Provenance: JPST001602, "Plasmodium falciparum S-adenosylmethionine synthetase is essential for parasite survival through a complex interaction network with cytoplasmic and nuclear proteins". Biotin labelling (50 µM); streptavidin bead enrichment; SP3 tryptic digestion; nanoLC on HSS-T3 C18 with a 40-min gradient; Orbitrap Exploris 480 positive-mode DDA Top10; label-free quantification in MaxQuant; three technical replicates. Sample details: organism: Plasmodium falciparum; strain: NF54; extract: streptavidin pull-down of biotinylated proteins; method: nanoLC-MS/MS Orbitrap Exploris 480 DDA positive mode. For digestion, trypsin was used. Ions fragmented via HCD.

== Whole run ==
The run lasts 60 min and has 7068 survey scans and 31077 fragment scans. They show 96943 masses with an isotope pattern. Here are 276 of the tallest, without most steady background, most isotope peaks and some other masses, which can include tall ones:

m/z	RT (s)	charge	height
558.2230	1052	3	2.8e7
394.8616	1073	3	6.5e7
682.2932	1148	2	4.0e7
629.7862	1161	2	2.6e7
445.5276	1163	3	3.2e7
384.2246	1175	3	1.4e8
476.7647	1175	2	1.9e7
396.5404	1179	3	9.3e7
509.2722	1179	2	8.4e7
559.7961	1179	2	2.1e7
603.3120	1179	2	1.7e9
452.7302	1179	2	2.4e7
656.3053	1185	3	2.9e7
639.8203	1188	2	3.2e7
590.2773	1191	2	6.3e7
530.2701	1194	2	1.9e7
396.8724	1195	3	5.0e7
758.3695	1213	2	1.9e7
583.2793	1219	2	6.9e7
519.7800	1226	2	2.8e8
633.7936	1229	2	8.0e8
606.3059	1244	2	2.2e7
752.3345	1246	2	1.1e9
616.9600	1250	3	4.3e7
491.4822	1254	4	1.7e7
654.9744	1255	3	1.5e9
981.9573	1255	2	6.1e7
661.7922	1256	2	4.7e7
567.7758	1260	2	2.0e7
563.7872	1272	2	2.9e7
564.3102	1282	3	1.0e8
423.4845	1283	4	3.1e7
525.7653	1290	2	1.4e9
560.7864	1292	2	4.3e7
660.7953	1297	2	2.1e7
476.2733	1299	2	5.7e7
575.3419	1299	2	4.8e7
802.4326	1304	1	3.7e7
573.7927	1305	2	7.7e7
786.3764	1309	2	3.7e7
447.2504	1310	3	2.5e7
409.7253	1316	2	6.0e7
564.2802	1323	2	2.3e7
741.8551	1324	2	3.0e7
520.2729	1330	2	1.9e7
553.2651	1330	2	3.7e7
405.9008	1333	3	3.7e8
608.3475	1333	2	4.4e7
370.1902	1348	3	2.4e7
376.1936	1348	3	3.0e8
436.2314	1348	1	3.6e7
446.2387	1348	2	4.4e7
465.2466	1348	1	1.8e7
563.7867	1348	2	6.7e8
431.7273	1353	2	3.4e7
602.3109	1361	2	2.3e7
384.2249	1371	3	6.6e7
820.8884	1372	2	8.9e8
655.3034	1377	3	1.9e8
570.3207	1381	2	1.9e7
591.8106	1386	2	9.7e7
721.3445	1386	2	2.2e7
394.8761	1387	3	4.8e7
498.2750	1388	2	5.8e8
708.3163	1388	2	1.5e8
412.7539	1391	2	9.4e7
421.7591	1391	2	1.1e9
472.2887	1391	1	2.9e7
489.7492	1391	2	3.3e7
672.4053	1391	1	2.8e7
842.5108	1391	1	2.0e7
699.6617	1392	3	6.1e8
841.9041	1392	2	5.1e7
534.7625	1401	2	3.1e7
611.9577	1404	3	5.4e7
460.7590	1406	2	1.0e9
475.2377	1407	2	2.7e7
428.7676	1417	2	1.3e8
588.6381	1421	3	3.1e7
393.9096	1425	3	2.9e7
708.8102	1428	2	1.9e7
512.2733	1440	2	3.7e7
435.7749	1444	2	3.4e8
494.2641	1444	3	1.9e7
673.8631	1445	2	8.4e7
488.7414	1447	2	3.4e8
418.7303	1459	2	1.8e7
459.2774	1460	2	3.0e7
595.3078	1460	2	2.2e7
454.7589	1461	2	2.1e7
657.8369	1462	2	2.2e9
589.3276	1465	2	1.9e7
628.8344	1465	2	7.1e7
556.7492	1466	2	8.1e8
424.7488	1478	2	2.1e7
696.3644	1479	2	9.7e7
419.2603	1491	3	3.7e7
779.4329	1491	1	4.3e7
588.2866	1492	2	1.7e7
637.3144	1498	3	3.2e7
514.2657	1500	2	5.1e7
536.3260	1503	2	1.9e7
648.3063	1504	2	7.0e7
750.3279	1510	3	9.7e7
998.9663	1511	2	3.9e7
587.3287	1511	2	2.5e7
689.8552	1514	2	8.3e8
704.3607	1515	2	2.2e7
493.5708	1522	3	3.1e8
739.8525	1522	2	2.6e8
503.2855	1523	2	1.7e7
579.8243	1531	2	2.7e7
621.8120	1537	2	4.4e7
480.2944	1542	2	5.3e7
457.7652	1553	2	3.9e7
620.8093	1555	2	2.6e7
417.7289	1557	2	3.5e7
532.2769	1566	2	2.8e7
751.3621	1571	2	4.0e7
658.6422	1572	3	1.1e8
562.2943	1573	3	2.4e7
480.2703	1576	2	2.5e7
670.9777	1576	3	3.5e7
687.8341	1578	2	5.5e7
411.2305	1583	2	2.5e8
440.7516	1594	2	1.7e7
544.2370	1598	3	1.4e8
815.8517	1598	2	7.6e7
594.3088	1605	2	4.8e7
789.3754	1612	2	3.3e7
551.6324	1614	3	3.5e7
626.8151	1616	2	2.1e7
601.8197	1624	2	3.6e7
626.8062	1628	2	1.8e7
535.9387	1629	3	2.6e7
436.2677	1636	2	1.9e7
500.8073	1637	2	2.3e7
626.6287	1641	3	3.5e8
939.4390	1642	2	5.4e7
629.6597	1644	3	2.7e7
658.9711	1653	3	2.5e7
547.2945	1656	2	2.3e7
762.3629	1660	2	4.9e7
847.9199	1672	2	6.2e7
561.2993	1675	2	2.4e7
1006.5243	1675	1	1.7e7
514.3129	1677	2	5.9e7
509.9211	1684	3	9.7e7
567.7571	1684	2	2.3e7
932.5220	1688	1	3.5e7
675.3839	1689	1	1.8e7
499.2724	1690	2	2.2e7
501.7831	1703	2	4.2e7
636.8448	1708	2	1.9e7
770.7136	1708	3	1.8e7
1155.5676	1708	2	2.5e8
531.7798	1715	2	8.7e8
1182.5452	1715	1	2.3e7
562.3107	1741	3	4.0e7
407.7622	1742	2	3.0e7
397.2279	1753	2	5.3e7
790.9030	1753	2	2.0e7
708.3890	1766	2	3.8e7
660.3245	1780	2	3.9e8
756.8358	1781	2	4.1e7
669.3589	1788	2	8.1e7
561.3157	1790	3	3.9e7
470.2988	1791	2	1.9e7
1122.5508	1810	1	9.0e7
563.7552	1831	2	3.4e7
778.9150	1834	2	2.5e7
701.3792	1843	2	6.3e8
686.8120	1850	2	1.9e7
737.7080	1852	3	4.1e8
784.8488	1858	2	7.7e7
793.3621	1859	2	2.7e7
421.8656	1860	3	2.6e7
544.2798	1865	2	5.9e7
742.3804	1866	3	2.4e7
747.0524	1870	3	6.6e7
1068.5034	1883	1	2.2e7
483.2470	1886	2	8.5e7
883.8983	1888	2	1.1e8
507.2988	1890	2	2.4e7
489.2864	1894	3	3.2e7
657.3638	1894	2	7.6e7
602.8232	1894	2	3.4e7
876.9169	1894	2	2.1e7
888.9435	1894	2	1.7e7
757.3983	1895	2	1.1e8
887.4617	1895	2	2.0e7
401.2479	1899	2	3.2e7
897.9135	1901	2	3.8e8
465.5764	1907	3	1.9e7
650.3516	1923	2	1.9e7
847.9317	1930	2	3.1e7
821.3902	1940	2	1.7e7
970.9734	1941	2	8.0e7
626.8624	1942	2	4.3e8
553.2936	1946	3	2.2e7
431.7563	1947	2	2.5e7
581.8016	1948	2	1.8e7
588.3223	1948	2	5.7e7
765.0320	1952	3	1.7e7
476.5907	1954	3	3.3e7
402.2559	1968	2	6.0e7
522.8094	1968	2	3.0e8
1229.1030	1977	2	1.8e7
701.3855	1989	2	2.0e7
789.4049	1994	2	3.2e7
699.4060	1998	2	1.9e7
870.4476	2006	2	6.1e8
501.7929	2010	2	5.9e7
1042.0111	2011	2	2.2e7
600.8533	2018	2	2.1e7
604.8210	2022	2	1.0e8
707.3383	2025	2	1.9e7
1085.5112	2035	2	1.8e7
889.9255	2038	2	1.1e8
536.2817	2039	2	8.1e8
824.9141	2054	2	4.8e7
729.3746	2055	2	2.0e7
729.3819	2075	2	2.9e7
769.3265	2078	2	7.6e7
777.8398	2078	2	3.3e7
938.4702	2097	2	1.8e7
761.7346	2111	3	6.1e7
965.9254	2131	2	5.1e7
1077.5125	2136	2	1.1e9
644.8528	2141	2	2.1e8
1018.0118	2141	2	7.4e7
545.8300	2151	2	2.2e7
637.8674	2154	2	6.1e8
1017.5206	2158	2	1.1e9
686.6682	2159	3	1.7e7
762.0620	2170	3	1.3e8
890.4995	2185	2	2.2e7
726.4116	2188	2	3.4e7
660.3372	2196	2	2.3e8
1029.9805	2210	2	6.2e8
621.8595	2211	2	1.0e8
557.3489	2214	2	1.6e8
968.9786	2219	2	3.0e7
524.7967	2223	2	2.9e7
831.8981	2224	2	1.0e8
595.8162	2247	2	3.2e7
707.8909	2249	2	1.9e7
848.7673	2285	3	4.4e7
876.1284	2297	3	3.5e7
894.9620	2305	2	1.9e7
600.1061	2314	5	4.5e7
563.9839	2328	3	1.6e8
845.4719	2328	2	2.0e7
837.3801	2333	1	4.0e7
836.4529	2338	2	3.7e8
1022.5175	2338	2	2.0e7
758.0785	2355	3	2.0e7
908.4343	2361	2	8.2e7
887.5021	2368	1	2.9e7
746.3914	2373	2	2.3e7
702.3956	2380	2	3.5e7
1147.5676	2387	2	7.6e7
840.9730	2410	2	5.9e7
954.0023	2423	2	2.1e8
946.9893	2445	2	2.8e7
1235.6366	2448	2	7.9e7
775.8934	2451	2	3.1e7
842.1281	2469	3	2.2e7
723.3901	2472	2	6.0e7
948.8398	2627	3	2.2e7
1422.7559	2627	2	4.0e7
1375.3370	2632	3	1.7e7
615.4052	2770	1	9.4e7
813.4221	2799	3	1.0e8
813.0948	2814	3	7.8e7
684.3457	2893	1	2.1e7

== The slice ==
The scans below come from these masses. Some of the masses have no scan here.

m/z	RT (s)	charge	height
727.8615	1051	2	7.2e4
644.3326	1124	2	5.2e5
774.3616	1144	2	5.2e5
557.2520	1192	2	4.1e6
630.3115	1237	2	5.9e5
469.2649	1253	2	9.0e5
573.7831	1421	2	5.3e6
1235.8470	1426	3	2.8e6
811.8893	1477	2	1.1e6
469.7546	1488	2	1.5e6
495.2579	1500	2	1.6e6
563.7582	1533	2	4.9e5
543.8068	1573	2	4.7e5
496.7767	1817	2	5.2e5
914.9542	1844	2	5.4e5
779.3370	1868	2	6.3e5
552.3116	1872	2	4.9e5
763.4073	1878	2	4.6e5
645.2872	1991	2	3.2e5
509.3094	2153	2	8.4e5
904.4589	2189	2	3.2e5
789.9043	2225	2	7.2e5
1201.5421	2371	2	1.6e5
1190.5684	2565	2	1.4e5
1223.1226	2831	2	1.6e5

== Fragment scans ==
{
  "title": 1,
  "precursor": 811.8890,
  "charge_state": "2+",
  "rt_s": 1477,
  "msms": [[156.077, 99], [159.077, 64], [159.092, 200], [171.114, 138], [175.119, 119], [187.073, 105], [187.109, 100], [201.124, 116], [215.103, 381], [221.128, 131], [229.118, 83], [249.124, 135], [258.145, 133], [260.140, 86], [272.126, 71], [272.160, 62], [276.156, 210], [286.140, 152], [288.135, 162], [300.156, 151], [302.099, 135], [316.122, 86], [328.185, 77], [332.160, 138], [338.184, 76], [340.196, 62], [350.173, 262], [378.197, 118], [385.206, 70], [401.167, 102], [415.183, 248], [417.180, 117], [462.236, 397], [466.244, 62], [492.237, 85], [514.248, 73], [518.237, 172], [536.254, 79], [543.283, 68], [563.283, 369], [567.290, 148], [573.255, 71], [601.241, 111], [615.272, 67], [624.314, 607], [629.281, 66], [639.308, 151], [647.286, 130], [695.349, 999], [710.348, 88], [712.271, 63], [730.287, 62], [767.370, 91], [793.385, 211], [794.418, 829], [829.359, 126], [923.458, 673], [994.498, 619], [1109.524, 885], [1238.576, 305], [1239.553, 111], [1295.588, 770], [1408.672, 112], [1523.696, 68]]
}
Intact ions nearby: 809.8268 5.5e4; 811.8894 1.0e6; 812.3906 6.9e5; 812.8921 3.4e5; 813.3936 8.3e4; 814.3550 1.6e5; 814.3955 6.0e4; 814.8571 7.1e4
Identified fragments:
- 175.119: y1 +R
- 338.184: y2 +Y
- 466.244: y3 +Q
- 567.290: y4 +T
- 624.314: y5 +G
- 695.349: y6 +A
- 794.418: y7 +V
- 923.458: y8 +E
- 462.236: y8^2
- 994.498: y9 +A
- 1109.524: y10 +D
- 1238.576: y11 +E
- 1295.588: y12 +G
- 1408.672: y13 +L
- 1523.696: y14 +D
- 215.103: b2 +VD
- 328.185: b3 +L
- 385.206: b4 +G
- 514.248: b5 +E
- 629.281: b6 +D
- 829.359: b8 +AE
- 187.109: a2
- 159.077: int(GT)
- 171.114: int(LG)
- 187.073: int(GE)
- 201.124: int(DL-CO)
- 229.118: int(DL)
- 286.140: int(DLG)
- 300.156: int(LGE)
- 302.099: int(GED)
- 415.183: int(DLGE)
First choice: VDLGEDAEVAGTQYR
Estimated probability: 99%

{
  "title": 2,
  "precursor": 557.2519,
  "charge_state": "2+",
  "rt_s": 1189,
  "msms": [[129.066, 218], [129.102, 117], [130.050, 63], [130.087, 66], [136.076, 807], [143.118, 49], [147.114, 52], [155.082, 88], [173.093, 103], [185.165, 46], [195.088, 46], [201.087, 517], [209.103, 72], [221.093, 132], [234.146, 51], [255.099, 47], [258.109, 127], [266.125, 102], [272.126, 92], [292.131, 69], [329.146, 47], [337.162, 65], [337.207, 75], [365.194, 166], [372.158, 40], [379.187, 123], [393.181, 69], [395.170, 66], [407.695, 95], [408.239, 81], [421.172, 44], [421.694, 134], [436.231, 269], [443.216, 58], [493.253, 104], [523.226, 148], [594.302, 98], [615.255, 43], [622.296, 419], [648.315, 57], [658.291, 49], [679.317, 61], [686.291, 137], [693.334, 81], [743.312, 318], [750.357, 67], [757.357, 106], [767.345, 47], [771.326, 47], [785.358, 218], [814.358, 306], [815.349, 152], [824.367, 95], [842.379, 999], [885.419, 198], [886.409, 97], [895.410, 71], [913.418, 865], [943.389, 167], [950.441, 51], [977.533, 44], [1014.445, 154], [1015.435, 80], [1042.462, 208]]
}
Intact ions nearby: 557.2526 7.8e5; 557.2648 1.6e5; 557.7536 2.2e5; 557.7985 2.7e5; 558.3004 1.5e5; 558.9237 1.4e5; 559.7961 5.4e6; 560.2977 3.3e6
Identified fragments:
- 147.114: y1 +K
- 693.334: y5
- 750.357: y6 +G
- 913.418: y7 +Y
- 201.087: b2 +EA
- 421.172: b4 +YG
- 129.102: y1-H2O
- 130.087: y1-NH3
- 895.410: y7-H2O
- 395.170: b7-H2O^2
- 173.093: a2
- 393.181: a4
- 292.131: int(AYG)
- 136.076: imm(Y)
First choice: EAYGEEKC(+57.02)K
Estimated probability: 90%

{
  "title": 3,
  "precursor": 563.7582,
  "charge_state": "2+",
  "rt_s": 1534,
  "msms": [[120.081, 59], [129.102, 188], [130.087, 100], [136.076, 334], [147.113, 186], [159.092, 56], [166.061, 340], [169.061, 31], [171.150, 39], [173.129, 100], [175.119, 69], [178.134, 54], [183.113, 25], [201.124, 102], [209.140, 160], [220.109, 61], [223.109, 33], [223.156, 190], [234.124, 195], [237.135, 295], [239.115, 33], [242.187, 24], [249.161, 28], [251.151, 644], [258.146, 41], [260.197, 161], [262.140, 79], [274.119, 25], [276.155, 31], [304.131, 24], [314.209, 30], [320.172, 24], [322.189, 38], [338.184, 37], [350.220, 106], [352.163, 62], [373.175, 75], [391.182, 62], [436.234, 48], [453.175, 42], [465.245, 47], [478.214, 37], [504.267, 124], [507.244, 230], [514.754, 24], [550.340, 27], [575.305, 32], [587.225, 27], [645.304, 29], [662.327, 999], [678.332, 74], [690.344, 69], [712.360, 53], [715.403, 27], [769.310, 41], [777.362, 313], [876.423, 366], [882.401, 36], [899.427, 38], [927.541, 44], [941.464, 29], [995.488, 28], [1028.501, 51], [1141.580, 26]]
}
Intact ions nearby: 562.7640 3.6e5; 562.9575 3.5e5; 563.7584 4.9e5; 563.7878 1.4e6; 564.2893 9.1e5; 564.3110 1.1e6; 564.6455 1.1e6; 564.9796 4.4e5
Identified fragments:
- 147.113: y1 +K
- 262.140: y2 +D
- 391.182: y3 +E
- 504.267: y4 +I
- 690.344: y5 +W
- 129.102: y1-H2O
- 130.087: y1-NH3
- 373.175: y3-H2O
- 169.061: b2-H2O
- 136.076: imm(Y)
- 159.092: imm(W)
First choice: EGYSWIEDK
Estimated probability: 99%
Further peaks fit a co-eluting peptide: LHVDPENFR, 2+, precursor 563.79. Ions: y1 175.119, b2 251.151, y2 322.189, b3 350.220, y3 436.234, b4 465.245, y5 662.327, y7 876.423

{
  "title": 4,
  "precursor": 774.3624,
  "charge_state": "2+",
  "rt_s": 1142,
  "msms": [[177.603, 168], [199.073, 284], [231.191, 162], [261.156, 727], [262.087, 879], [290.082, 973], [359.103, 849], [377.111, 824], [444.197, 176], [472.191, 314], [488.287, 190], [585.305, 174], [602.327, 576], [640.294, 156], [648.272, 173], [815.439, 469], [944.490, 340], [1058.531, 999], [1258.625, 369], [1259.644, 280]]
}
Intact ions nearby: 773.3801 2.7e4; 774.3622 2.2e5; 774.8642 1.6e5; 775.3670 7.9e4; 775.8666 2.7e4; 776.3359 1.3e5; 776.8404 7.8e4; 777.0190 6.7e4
Identified fragments:
- 261.156: y2 +NK
- 488.287: y4 +NI
- 602.327: y5 +N
- 815.439: y7 +NV
- 944.490: y8 +E
- 1058.531: y9 +N
- 1258.625: y11 +SI
- 290.082: b2 +C(+57.02)E
- 377.111: b3 +S
- 585.305: y5-NH3
- 359.103: b3-H2O
- 472.191: b4-H2O
- 262.087: a2
First choice: C(+57.02)ESINENVNNINK
Estimated probability: 99%

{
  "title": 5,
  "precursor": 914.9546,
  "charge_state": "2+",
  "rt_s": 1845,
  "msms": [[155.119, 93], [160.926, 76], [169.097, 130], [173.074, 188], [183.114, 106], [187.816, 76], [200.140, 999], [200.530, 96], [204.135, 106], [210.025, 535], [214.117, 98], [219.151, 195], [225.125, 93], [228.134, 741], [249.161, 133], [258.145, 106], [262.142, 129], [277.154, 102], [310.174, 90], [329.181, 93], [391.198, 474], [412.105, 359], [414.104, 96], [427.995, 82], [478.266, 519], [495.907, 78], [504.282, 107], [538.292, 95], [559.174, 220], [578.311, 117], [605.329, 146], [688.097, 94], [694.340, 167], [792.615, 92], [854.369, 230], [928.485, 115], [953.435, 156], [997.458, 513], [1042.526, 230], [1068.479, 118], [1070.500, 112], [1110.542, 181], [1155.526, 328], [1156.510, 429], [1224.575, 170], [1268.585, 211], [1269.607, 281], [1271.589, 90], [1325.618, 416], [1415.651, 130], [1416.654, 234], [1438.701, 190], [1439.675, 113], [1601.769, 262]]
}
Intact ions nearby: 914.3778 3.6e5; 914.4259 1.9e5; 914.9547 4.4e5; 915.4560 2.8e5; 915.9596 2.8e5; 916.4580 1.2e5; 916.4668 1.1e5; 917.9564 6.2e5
Identified fragments:
- 262.142: y2 +DK
- 538.292: y4 +YI
- 997.458: y8
- 1110.542: y9 +I
- 1224.575: y10 +N
- 1325.618: y11 +T
- 1438.701: y12 +L
- 1601.769: y13 +Y
- 228.134: b2 +NI
- 391.198: b3 +Y
- 504.282: b4 +L
- 605.329: b5 +T
- 200.140: a2
- 329.181: int(LTN)
First choice: NIYLTNISNEEYIDK
Estimated probability: 99%

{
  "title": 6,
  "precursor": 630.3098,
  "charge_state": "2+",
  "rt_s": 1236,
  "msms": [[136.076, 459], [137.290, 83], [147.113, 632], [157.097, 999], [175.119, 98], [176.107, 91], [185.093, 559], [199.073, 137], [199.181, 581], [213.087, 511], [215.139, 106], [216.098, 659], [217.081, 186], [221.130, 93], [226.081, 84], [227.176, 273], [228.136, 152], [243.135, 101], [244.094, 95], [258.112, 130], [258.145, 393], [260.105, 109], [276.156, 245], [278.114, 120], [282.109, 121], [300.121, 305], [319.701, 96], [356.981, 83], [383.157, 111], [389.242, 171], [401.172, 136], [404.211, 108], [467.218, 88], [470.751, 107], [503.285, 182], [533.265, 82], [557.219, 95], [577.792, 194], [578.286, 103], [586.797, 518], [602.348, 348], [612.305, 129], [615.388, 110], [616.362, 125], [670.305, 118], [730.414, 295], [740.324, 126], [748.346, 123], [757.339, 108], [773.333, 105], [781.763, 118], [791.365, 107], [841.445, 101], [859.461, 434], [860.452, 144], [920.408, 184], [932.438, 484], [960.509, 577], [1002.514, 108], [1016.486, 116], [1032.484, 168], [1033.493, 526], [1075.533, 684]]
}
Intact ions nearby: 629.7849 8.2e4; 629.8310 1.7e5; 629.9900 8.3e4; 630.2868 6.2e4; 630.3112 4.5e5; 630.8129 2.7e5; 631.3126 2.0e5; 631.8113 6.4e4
Identified fragments:
- 147.113: y1 +K
- 276.156: y2 +E
- 389.242: y3 +L
- 503.285: y4 +N
- 616.362: y5 +L
- 730.414: y6 +N
- 859.461: y7 +E
- 960.509: y8 +T
- 1075.533: y9 +D
- 586.797: y10^2 +P
- 185.093: b2 +SP
- 300.121: b3 +D
- 401.172: b4 +T
- 757.339: b7 +ENL
- 258.145: y2-H2O
- 841.445: y7-H2O
- 577.792: y10-H2O^2
- 578.286: y10-NH3^2
- 282.109: b3-H2O
- 383.157: b4-H2O
- 740.324: b7-NH3
- 157.097: a2
- 199.073: int(DT-H2O)
- 213.087: int(PD)
- 215.139: int(LE-CO)
- 216.098: int(EN-CO)
- 217.081: int(DT)
- 228.136: int(NL)
- 243.135: int(LE)
- 244.094: int(EN)
- 557.219: int(PDTEN)
- 670.305: int(PDTENL)
First choice: SPDTENLNLEK
Estimated probability: 99%

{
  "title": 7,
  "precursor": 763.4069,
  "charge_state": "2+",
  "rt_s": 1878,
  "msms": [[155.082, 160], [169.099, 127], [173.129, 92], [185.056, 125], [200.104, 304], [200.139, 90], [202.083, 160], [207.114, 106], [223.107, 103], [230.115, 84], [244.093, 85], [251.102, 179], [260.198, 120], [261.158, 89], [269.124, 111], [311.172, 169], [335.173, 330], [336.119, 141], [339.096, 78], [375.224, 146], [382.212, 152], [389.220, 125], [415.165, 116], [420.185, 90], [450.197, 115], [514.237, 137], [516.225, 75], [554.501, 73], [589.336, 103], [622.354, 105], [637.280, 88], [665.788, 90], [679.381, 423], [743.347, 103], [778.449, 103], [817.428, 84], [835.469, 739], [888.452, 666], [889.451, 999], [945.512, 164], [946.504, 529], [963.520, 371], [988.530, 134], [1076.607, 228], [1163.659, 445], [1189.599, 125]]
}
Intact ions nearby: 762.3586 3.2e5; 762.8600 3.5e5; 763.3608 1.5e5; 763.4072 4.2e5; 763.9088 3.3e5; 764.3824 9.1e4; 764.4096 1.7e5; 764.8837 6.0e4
Identified fragments:
- 260.198: y2 +IK
- 622.354: y5 +SQF
- 679.381: y6 +G
- 778.449: y7 +V
- 835.469: y8 +G
- 963.520: y9 +Q
- 1076.607: y10 +I
- 1163.659: y11 +S
- 200.104: b3 +AGA
- 450.197: b5 +YS
- 945.512: y9-H2O
- 946.504: y9-NH3
- 389.220: int(QFI)
First choice: AGAYSIQGVGSQFIK
Estimated probability: 99%

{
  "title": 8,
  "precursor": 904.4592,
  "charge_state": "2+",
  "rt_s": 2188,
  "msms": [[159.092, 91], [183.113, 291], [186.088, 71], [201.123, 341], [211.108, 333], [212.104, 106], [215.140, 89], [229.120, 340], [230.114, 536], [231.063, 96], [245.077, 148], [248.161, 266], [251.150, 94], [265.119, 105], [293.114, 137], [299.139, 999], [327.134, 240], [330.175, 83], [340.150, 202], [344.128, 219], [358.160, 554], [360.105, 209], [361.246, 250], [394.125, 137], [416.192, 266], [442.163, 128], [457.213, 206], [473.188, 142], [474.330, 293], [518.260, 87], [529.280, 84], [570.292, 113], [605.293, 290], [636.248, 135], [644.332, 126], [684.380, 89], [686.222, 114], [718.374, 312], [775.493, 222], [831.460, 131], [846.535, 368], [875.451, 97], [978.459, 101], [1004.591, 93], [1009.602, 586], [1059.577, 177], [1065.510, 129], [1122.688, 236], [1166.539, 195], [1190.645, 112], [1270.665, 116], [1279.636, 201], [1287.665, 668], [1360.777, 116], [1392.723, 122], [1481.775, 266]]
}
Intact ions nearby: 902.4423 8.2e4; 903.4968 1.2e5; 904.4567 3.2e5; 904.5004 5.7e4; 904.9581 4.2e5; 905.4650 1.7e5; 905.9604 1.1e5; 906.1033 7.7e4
Identified fragments:
- 248.161: y2 +TK
- 361.246: y3 +L
- 474.330: y4 +I
- 775.493: y7 +STI
- 846.535: y8 +A
- 1009.602: y9 +Y
- 1122.688: y10 +L
- 1481.775: y13 +DDE
- 327.134: b2 +YY
- 442.163: b3 +D
- 686.222: b5 +DE
- 299.139: a2
- 340.150: int(DEL-H2O)
- 358.160: int(DEL)
- 360.105: int(DDE)
- 394.125: int(YDD)
- 473.188: int(DDEL)
First choice: YYDDELYASTIILTK
Estimated probability: 99%

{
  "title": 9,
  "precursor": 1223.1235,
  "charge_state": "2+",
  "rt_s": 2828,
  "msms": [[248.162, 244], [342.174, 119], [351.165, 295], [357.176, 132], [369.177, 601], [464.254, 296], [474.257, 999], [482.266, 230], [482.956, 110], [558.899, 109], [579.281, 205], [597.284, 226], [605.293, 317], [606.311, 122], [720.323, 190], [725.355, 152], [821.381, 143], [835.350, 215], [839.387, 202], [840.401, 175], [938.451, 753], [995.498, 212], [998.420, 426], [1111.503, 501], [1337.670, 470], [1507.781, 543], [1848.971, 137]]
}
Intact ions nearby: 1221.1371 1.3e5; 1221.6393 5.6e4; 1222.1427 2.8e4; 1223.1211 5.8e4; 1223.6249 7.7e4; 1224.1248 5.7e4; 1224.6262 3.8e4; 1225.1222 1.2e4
Identified fragments:
- 248.162: y2 +TK
- 474.257: y4 +PE
- 605.293: y5 +M
- 720.323: y6 +D
- 835.350: y7 +D
- 998.420: y8 +Y
- 1111.503: y9 +L
- 1337.670: y11 +LI
- 1507.781: y13 +GI
- 1848.971: y16 +QNV
- 369.177: b4
- 482.266: b5 +L
- 597.284: b6 +D
- 725.355: b7 +Q
- 839.387: b8 +N
- 938.451: b9 +V
- 995.498: b10 +G
- 351.165: b4-H2O
- 464.254: b5-H2O
- 579.281: b6-H2O
- 821.381: b8-H2O
- 357.176: int(LDQ)
First choice: LN(-17.03)GTLDQNVGILILYDDMPETK
Estimated probability: 70%

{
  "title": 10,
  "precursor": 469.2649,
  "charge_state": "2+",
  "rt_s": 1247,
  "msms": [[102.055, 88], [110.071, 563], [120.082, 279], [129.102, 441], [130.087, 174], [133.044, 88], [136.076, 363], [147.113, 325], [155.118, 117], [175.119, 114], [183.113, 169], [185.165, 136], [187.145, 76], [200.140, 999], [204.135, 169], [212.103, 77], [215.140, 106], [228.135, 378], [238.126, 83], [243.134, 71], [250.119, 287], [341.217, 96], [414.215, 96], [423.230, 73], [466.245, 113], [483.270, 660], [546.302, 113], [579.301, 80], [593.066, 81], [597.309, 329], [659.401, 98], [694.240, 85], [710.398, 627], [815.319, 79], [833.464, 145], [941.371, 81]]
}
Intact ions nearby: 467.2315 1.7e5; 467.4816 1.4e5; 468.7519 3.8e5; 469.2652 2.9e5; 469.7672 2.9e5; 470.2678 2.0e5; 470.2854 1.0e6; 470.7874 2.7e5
Identified fragments:
- 175.119: y1 +R
- 483.270: y4 +PPN
- 597.309: y5 +N
- 710.398: y6 +L
- 228.135: b2 +NI
- 341.217: b3 +L
- 466.245: y4-NH3
- 200.140: a2
- 212.103: int(NP)
First choice: NILNPPNR
Estimated probability: 95%

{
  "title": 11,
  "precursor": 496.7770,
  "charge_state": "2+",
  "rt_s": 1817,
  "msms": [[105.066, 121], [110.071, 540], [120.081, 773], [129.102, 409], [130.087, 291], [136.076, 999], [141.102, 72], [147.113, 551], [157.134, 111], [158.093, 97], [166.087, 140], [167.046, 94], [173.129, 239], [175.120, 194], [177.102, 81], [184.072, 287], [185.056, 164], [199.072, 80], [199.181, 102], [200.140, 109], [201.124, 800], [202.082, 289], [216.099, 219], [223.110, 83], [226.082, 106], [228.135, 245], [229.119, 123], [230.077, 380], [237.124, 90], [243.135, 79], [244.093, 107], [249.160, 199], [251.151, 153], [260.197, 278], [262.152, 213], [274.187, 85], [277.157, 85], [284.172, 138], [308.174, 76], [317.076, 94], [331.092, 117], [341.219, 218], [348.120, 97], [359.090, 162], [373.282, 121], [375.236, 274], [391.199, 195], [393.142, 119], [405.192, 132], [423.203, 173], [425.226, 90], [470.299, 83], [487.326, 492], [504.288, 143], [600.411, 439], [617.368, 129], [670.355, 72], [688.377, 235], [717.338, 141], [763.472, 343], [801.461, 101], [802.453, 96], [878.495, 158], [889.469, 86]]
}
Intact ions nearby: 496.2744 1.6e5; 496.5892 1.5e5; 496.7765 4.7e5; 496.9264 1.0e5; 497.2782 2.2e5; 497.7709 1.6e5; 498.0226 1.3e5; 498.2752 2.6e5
Identified fragments:
- 147.113: y1 +K
- 260.197: y2 +L
- 373.282: y3 +L
- 487.326: y4 +N
- 600.411: y5 +I
- 763.472: y6 +Y
- 878.495: y7 +D
- 230.077: b2 +ND
- 393.142: b3 +Y
- 129.102: y1-H2O
- 130.087: y1-NH3
- 470.299: y4-NH3
- 202.082: a2
- 341.219: int(INL)
- 391.199: int(YIN)
- 136.076: imm(Y)
First choice: NDYINLLK
Estimated probability: 99%

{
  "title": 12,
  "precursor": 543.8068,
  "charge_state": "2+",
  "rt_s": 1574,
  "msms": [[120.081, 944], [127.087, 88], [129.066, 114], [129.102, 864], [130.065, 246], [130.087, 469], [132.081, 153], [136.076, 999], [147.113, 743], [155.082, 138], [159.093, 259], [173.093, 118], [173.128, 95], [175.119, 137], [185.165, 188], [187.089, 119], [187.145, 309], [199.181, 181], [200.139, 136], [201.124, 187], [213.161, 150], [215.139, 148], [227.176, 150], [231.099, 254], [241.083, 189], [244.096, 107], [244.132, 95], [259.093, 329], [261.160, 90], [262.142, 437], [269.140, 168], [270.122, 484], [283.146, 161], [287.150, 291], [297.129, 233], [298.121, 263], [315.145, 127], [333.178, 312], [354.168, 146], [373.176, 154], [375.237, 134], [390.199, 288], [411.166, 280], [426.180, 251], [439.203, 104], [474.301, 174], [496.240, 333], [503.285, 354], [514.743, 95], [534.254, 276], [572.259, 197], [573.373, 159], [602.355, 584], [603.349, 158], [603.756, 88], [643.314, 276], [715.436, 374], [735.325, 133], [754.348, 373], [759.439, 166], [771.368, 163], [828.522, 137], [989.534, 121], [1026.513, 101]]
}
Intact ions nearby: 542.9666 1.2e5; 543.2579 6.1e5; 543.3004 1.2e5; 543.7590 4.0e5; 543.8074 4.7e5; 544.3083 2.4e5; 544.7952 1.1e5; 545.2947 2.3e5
Identified fragments:
- 147.113: y1 +K
- 390.199: y3 +NE
- 503.285: y4 +I
- 602.355: y5 +V
- 715.436: y6 +I
- 828.522: y7 +I
- 259.093: b2 +EE
- 129.102: y1-H2O
- 130.087: y1-NH3
- 373.176: y3-NH3
- 241.083: b2-H2O
- 354.168: b3-H2O
- 231.099: a2
First choice: EEIIVINEK
Estimated probability: 98%

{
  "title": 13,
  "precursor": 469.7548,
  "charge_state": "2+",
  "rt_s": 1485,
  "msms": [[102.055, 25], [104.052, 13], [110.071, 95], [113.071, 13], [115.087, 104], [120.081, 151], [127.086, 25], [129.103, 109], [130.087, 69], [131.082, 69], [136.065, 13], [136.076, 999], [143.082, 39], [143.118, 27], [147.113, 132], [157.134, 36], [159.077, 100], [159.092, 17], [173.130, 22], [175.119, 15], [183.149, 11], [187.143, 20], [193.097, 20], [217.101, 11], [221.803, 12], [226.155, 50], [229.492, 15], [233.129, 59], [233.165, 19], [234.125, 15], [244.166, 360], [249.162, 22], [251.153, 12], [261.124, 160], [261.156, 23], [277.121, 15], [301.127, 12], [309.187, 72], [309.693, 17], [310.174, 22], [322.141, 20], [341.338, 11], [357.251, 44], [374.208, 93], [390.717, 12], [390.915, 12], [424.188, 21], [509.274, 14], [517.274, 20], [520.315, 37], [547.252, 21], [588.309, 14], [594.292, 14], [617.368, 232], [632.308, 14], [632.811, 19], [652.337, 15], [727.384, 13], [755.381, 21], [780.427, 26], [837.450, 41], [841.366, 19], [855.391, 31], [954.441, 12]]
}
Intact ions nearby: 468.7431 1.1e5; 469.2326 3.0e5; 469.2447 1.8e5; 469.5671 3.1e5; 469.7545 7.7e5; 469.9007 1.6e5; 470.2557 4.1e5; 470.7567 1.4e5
Identified fragments:
- 147.113: y1 +K
- 244.166: y2 +P
- 357.251: y3 +L
- 520.315: y4 +Y
- 617.368: y5 +P
- 309.187: y5^2
- 780.427: y6 +Y
- 390.717: y6^2
- 837.450: y7 +G
- 159.077: b2 +TG
- 322.141: b3 +Y
- 129.103: y1-H2O
- 130.087: y1-NH3
- 226.155: y2-H2O
- 131.082: a2
- 233.129: int(YP-CO)
- 261.124: int(YP)
- 374.208: int(PYL)
- 424.188: int(YPY)
- 136.076: imm(Y)
First choice: TGYPYLPK
Estimated probability: 99%

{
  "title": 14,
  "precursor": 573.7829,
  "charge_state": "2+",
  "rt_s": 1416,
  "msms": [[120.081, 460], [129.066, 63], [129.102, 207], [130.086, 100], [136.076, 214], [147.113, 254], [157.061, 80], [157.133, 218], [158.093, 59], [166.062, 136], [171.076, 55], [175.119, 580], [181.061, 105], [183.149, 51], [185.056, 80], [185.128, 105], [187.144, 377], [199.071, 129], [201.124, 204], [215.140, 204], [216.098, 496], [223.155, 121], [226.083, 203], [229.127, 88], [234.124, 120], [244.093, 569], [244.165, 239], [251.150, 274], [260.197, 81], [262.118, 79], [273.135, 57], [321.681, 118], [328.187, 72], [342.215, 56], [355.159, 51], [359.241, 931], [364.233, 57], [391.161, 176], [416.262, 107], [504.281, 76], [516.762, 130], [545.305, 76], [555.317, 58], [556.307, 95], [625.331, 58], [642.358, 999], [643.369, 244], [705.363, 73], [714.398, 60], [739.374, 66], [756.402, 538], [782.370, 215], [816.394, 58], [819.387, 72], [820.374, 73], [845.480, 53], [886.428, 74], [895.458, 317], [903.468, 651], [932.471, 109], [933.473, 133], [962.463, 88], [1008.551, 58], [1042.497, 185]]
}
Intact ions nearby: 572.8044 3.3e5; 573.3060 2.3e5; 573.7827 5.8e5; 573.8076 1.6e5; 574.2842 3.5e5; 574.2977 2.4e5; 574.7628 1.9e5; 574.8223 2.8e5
Identified fragments:
- 175.119: y1 +R
- 416.262: y3 +QL
- 545.305: y4 +E
- 642.358: y5 +P
- 321.681: y5^2
- 756.402: y6 +N
- 903.468: y7 +F
- 516.762: y8^2 +E
- 244.093: b2 +NE
- 391.161: b3 +F
- 158.093: y1-NH3
- 625.331: y5-NH3
- 739.374: y6-NH3
- 226.083: b2-H2O
- 216.098: a2
- 234.124: int(FN-CO)
- 262.118: int(FN)
- 355.159: int(PEQ)
- 120.081: imm(F)
First choice: NEFNPEQLR
Estimated probability: 99%

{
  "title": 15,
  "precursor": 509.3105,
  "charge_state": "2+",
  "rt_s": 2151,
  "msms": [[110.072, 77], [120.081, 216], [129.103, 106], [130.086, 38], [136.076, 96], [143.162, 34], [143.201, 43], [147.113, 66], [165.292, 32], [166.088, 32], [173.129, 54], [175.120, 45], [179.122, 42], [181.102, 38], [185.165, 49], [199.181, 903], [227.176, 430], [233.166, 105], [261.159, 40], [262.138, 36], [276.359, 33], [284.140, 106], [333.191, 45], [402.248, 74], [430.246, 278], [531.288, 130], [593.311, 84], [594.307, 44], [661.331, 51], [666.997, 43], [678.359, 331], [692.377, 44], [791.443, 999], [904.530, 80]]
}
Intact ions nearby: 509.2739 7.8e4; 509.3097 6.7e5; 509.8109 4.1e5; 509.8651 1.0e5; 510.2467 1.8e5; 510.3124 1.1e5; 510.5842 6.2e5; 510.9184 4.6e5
Identified fragments:
- 175.120: y1 +R
- 402.248: y3 +NL
- 531.288: y4 +E
- 678.359: y5 +F
- 791.443: y6 +L
- 904.530: y7 +I
- 227.176: b2 +LI
- 661.331: y5-NH3
- 199.181: a2
- 233.166: int(LF-CO)
- 261.159: int(LF)
- 120.081: imm(F)
First choice: LILFENLR
Estimated probability: 99%

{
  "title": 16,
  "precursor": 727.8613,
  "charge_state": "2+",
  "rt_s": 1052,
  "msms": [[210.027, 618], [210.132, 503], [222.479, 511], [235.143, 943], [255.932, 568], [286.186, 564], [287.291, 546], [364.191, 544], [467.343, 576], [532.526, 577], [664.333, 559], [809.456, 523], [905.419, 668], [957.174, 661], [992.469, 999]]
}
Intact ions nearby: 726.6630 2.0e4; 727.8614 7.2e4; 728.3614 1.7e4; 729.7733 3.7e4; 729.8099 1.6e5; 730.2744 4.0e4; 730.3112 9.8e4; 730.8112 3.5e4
Identified fragments:
- 905.419: y8
- 992.469: y9 +S
- 364.191: b3 +VYT
- 235.143: a2
First choice: VYTVSSNTDVQNK
Estimated probability: 90%

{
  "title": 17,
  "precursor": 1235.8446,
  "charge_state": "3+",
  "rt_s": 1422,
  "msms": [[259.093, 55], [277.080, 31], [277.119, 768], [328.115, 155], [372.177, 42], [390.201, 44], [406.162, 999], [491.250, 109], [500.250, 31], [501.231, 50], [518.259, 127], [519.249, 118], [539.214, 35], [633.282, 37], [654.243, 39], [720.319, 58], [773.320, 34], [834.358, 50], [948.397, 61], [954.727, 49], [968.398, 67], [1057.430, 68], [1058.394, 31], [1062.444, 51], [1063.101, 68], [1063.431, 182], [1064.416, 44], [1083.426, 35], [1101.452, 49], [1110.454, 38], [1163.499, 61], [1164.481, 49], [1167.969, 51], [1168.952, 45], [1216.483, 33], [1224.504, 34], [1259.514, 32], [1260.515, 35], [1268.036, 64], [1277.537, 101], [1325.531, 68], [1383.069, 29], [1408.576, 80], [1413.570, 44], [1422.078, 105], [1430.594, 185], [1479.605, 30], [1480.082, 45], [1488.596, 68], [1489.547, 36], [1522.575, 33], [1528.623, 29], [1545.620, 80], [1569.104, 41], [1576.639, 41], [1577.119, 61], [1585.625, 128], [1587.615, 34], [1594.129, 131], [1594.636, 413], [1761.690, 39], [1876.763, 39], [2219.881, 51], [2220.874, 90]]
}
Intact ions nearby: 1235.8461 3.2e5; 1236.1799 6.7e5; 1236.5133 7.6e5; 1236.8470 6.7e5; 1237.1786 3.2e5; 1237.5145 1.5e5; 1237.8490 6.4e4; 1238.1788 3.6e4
Identified fragments:
- 390.201: y3 +NEK
- 518.259: y4 +Q
- 633.282: y5 +D
- 720.319: y6 +S
- 834.358: y7 +N
- 948.397: y8 +N
- 1062.444: y9 +N
- 1163.499: y10 +T
- 1277.537: y11 +N
- 1408.576: y12 +M
- 1545.620: y13 +H
- 773.320: y13^2
- 1761.690: y15 +SE
- 2219.881: y19
- 1110.454: y19^2
- 1167.969: y20^2 +D
- 1224.504: y21^2 +L
- 1268.036: y22^2 +S
- 1430.594: y25^2 +PNN
- 1594.129: y28^2 +PDD
- 277.119: b2 +FE
- 406.162: b3 +E
- 519.249: b4 +I
- 1057.430: b9
- 1594.636: b28^2
- 500.250: y4-H2O
- 1259.514: y11-H2O
- 1260.515: y11-NH3
- 1528.623: y13-NH3
- 1101.452: y19-H2O^2
- 1422.078: y25-NH3^2
- 1479.605: y26-NH3^2
- 501.231: b4-H2O
- 1585.625: b28-H2O^2
- 491.250: a4
- 259.093: int(EE)
- 328.115: int(PDD)
- 372.177: int(EEI)
- 539.214: int(PDDPN)
- 2220.874: y19 isotope
First choice: FEEIPDDPNNSLDNTENSEHMNTNNNSDQNEK
Estimated probability: 99%

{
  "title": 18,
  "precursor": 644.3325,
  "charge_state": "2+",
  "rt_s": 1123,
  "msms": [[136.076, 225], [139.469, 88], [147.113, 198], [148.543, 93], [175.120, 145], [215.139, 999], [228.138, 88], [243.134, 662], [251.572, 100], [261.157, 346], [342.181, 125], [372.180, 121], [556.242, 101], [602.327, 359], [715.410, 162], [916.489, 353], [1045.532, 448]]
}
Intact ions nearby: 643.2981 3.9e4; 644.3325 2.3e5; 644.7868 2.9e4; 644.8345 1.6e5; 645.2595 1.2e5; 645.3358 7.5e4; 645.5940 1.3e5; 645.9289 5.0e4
Identified fragments:
- 147.113: y1 +K
- 261.157: y2 +N
- 602.327: y5 +NNI
- 715.410: y6 +I
- 916.489: y8 +SN
- 1045.532: y9 +E
- 243.134: b2 +LE
- 372.180: b3 +E
- 215.139: a2
- 342.181: int(NIN)
First choice: LEESNINNINK
Estimated probability: 99%

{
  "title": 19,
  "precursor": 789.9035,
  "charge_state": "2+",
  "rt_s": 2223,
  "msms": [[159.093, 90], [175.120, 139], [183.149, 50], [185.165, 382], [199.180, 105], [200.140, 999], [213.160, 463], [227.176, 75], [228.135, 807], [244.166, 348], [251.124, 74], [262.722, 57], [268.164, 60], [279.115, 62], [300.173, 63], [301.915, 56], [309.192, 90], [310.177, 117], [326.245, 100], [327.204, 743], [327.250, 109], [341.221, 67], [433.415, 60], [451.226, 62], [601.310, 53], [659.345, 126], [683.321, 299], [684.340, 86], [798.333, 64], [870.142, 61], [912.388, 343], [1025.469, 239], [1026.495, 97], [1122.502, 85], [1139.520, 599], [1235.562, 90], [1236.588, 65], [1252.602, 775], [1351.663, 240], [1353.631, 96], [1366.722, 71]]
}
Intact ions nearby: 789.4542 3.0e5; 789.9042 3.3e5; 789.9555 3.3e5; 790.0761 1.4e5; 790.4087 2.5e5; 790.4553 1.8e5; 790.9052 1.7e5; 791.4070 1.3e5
Identified fragments:
- 175.120: y1 +R
- 451.226: y3 +FE
- 683.321: y5 +MT
- 912.388: y7 +ND
- 1025.469: y8 +I
- 1139.520: y9 +N
- 1252.602: y10 +L
- 1351.663: y11 +V
- 228.135: b2 +NL
- 327.204: b3 +V
- 1122.502: y9-NH3
- 1235.562: y10-NH3
- 309.192: b3-H2O
- 310.177: b3-NH3
- 200.140: a2
- 185.165: int(LV-CO)
- 213.160: int(LV)
- 326.245: int(LVL)
- 341.221: int(LNI)
First choice: NLVLNINDMTFER
Estimated probability: 99%

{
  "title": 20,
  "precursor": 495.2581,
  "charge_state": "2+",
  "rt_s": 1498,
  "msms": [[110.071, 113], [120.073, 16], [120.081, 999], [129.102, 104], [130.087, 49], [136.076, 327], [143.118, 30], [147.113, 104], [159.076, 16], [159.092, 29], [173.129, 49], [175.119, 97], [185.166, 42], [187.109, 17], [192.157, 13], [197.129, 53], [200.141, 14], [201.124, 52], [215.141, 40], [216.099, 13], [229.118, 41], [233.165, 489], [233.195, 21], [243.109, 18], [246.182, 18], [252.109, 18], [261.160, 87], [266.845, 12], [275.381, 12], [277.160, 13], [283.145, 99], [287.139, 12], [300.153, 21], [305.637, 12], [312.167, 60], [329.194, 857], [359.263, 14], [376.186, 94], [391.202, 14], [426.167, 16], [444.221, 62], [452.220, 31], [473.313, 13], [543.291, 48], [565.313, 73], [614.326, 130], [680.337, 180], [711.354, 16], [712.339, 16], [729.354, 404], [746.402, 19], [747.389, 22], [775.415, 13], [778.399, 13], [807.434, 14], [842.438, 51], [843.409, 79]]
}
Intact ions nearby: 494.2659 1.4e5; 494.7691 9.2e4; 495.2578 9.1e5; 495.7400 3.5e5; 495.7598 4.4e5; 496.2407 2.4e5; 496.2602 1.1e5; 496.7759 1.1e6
Identified fragments:
- 175.119: y1 +R
- 329.194: y3 +PG
- 444.221: y4 +D
- 543.291: y5 +V
- 614.326: y6 +A
- 729.354: y7 +D
- 842.438: y8 +L
- 261.160: b2 +FL
- 376.186: b3 +D
- 312.167: y3-NH3
- 233.165: a2
- 201.124: int(LD-CO)
- 229.118: int(LD)
- 300.153: int(LDA)
- 120.081: imm(F)
First choice: FLDAVDPGR
Estimated probability: 99%

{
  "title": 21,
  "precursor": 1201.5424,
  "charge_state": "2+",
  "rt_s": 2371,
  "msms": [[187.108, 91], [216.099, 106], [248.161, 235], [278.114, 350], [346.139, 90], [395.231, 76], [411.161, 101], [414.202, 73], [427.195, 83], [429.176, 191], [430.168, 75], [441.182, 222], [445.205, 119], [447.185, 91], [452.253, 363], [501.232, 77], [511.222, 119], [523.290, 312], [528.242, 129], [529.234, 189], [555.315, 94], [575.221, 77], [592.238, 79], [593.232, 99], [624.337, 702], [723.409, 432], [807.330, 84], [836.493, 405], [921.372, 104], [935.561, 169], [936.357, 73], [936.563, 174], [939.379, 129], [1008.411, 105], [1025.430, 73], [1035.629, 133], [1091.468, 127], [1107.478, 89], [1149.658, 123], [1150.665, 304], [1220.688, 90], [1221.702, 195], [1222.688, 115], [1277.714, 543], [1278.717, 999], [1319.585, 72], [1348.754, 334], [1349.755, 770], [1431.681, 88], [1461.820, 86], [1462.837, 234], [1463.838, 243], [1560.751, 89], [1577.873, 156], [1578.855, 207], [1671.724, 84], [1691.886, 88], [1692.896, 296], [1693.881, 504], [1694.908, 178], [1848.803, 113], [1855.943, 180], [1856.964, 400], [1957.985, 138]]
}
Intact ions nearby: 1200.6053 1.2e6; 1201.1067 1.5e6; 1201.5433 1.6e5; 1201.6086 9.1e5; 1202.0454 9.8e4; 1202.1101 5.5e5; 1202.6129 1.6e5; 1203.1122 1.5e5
Identified fragments:
- 1091.468: y8
- 1431.681: y11 +LNL
- 1560.751: y12 +E
- 1848.803: y14 +C(+57.02)Q
- 278.114: b2 +YN
- 441.182: b3 +Y
- 1671.724: y13-NH3
First choice: YNYIC(+57.02)QELNLNFDEEYFK
Estimated probability: 60%

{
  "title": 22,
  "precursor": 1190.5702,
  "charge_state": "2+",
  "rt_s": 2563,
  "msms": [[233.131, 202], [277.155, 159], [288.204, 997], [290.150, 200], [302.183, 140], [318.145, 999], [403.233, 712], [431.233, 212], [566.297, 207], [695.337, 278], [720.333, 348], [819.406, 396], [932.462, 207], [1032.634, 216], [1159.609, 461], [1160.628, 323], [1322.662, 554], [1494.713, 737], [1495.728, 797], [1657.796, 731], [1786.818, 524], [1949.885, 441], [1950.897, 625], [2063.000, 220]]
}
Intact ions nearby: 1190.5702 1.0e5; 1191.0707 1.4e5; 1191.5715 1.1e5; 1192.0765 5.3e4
Identified fragments:
- 288.204: y2 +LR
- 403.233: y3 +D
- 720.333: y6 +MAD
- 819.406: y7 +V
- 1159.609: y11
- 1322.662: y12 +Y
- 1494.713: y14 +GD
- 1657.796: y15 +Y
- 1786.818: y16 +E
- 1949.885: y17 +Y
- 2063.000: y18 +I
- 318.145: b3 +GPY
- 431.233: b4 +I
- 290.150: a3
- 277.155: int(YI)
- 1495.728: y14 isotope
- 1950.897: y17 isotope
First choice: GPYIYEYGDYGGLIVMADDLR
Estimated probability: 99%

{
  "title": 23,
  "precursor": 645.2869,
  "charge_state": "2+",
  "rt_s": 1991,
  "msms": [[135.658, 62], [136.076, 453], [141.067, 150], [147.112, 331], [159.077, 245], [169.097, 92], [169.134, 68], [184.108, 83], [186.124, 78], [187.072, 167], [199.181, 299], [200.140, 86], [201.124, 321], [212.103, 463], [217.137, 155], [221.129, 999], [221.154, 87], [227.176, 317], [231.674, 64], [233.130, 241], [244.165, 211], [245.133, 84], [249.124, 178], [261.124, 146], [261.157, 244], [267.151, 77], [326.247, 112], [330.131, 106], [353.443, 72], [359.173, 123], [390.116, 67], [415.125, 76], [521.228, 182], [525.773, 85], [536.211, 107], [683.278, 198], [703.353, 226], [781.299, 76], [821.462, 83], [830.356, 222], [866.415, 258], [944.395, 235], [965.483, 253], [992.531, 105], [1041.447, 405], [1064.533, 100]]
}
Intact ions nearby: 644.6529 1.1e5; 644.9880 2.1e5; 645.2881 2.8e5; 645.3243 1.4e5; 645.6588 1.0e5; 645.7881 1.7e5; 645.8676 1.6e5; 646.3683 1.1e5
Identified fragments:
- 147.112: y1 +K
- 261.157: y2 +N
- 536.211: y4 +C(+57.02)D
- 683.278: y5 +F
- 830.356: y6 +F
- 944.395: y7 +N
- 1041.447: y8 +P
- 521.228: y8^2
- 249.124: b2 +TF
- 221.129: a2
- 359.173: int(FPN)
- 781.299: int(PNFFC(+57.02)D)
First choice: TFPNFFC(+57.02)DNK
Estimated probability: 99%

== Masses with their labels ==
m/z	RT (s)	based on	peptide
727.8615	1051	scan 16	VYTVSSNTDVQNK
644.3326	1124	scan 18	LEESNINNINK
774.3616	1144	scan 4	C(+57.02)ESINENVNNINK
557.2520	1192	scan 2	EAYGEEKC(+57.02)K
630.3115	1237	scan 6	SPDTENLNLEK
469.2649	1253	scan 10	NILNPPNR
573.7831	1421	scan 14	NEFNPEQLR
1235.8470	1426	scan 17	FEEIPDDPNNSLDNTENSEHMNTNNNSDQNEK
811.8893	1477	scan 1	VDLGEDAEVAGTQYR
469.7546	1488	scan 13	TGYPYLPK
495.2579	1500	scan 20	FLDAVDPGR
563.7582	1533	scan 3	EGYSWIEDK
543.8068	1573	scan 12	EEIIVINEK
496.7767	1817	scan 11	NDYINLLK
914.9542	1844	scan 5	NIYLTNISNEEYIDK
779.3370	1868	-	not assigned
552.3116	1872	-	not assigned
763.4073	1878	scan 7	AGAYSIQGVGSQFIK
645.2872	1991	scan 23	TFPNFFC(+57.02)DNK
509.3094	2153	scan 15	LILFENLR
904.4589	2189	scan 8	YYDDELYASTIILTK
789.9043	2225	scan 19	NLVLNINDMTFER
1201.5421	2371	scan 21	YNYIC(+57.02)QELNLNFDEEYFK (uncertain)
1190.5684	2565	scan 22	GPYIYEYGDYGGLIVMADDLR
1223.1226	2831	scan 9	LN(-17.03)GTLDQNVGILILYDDMPETK (uncertain)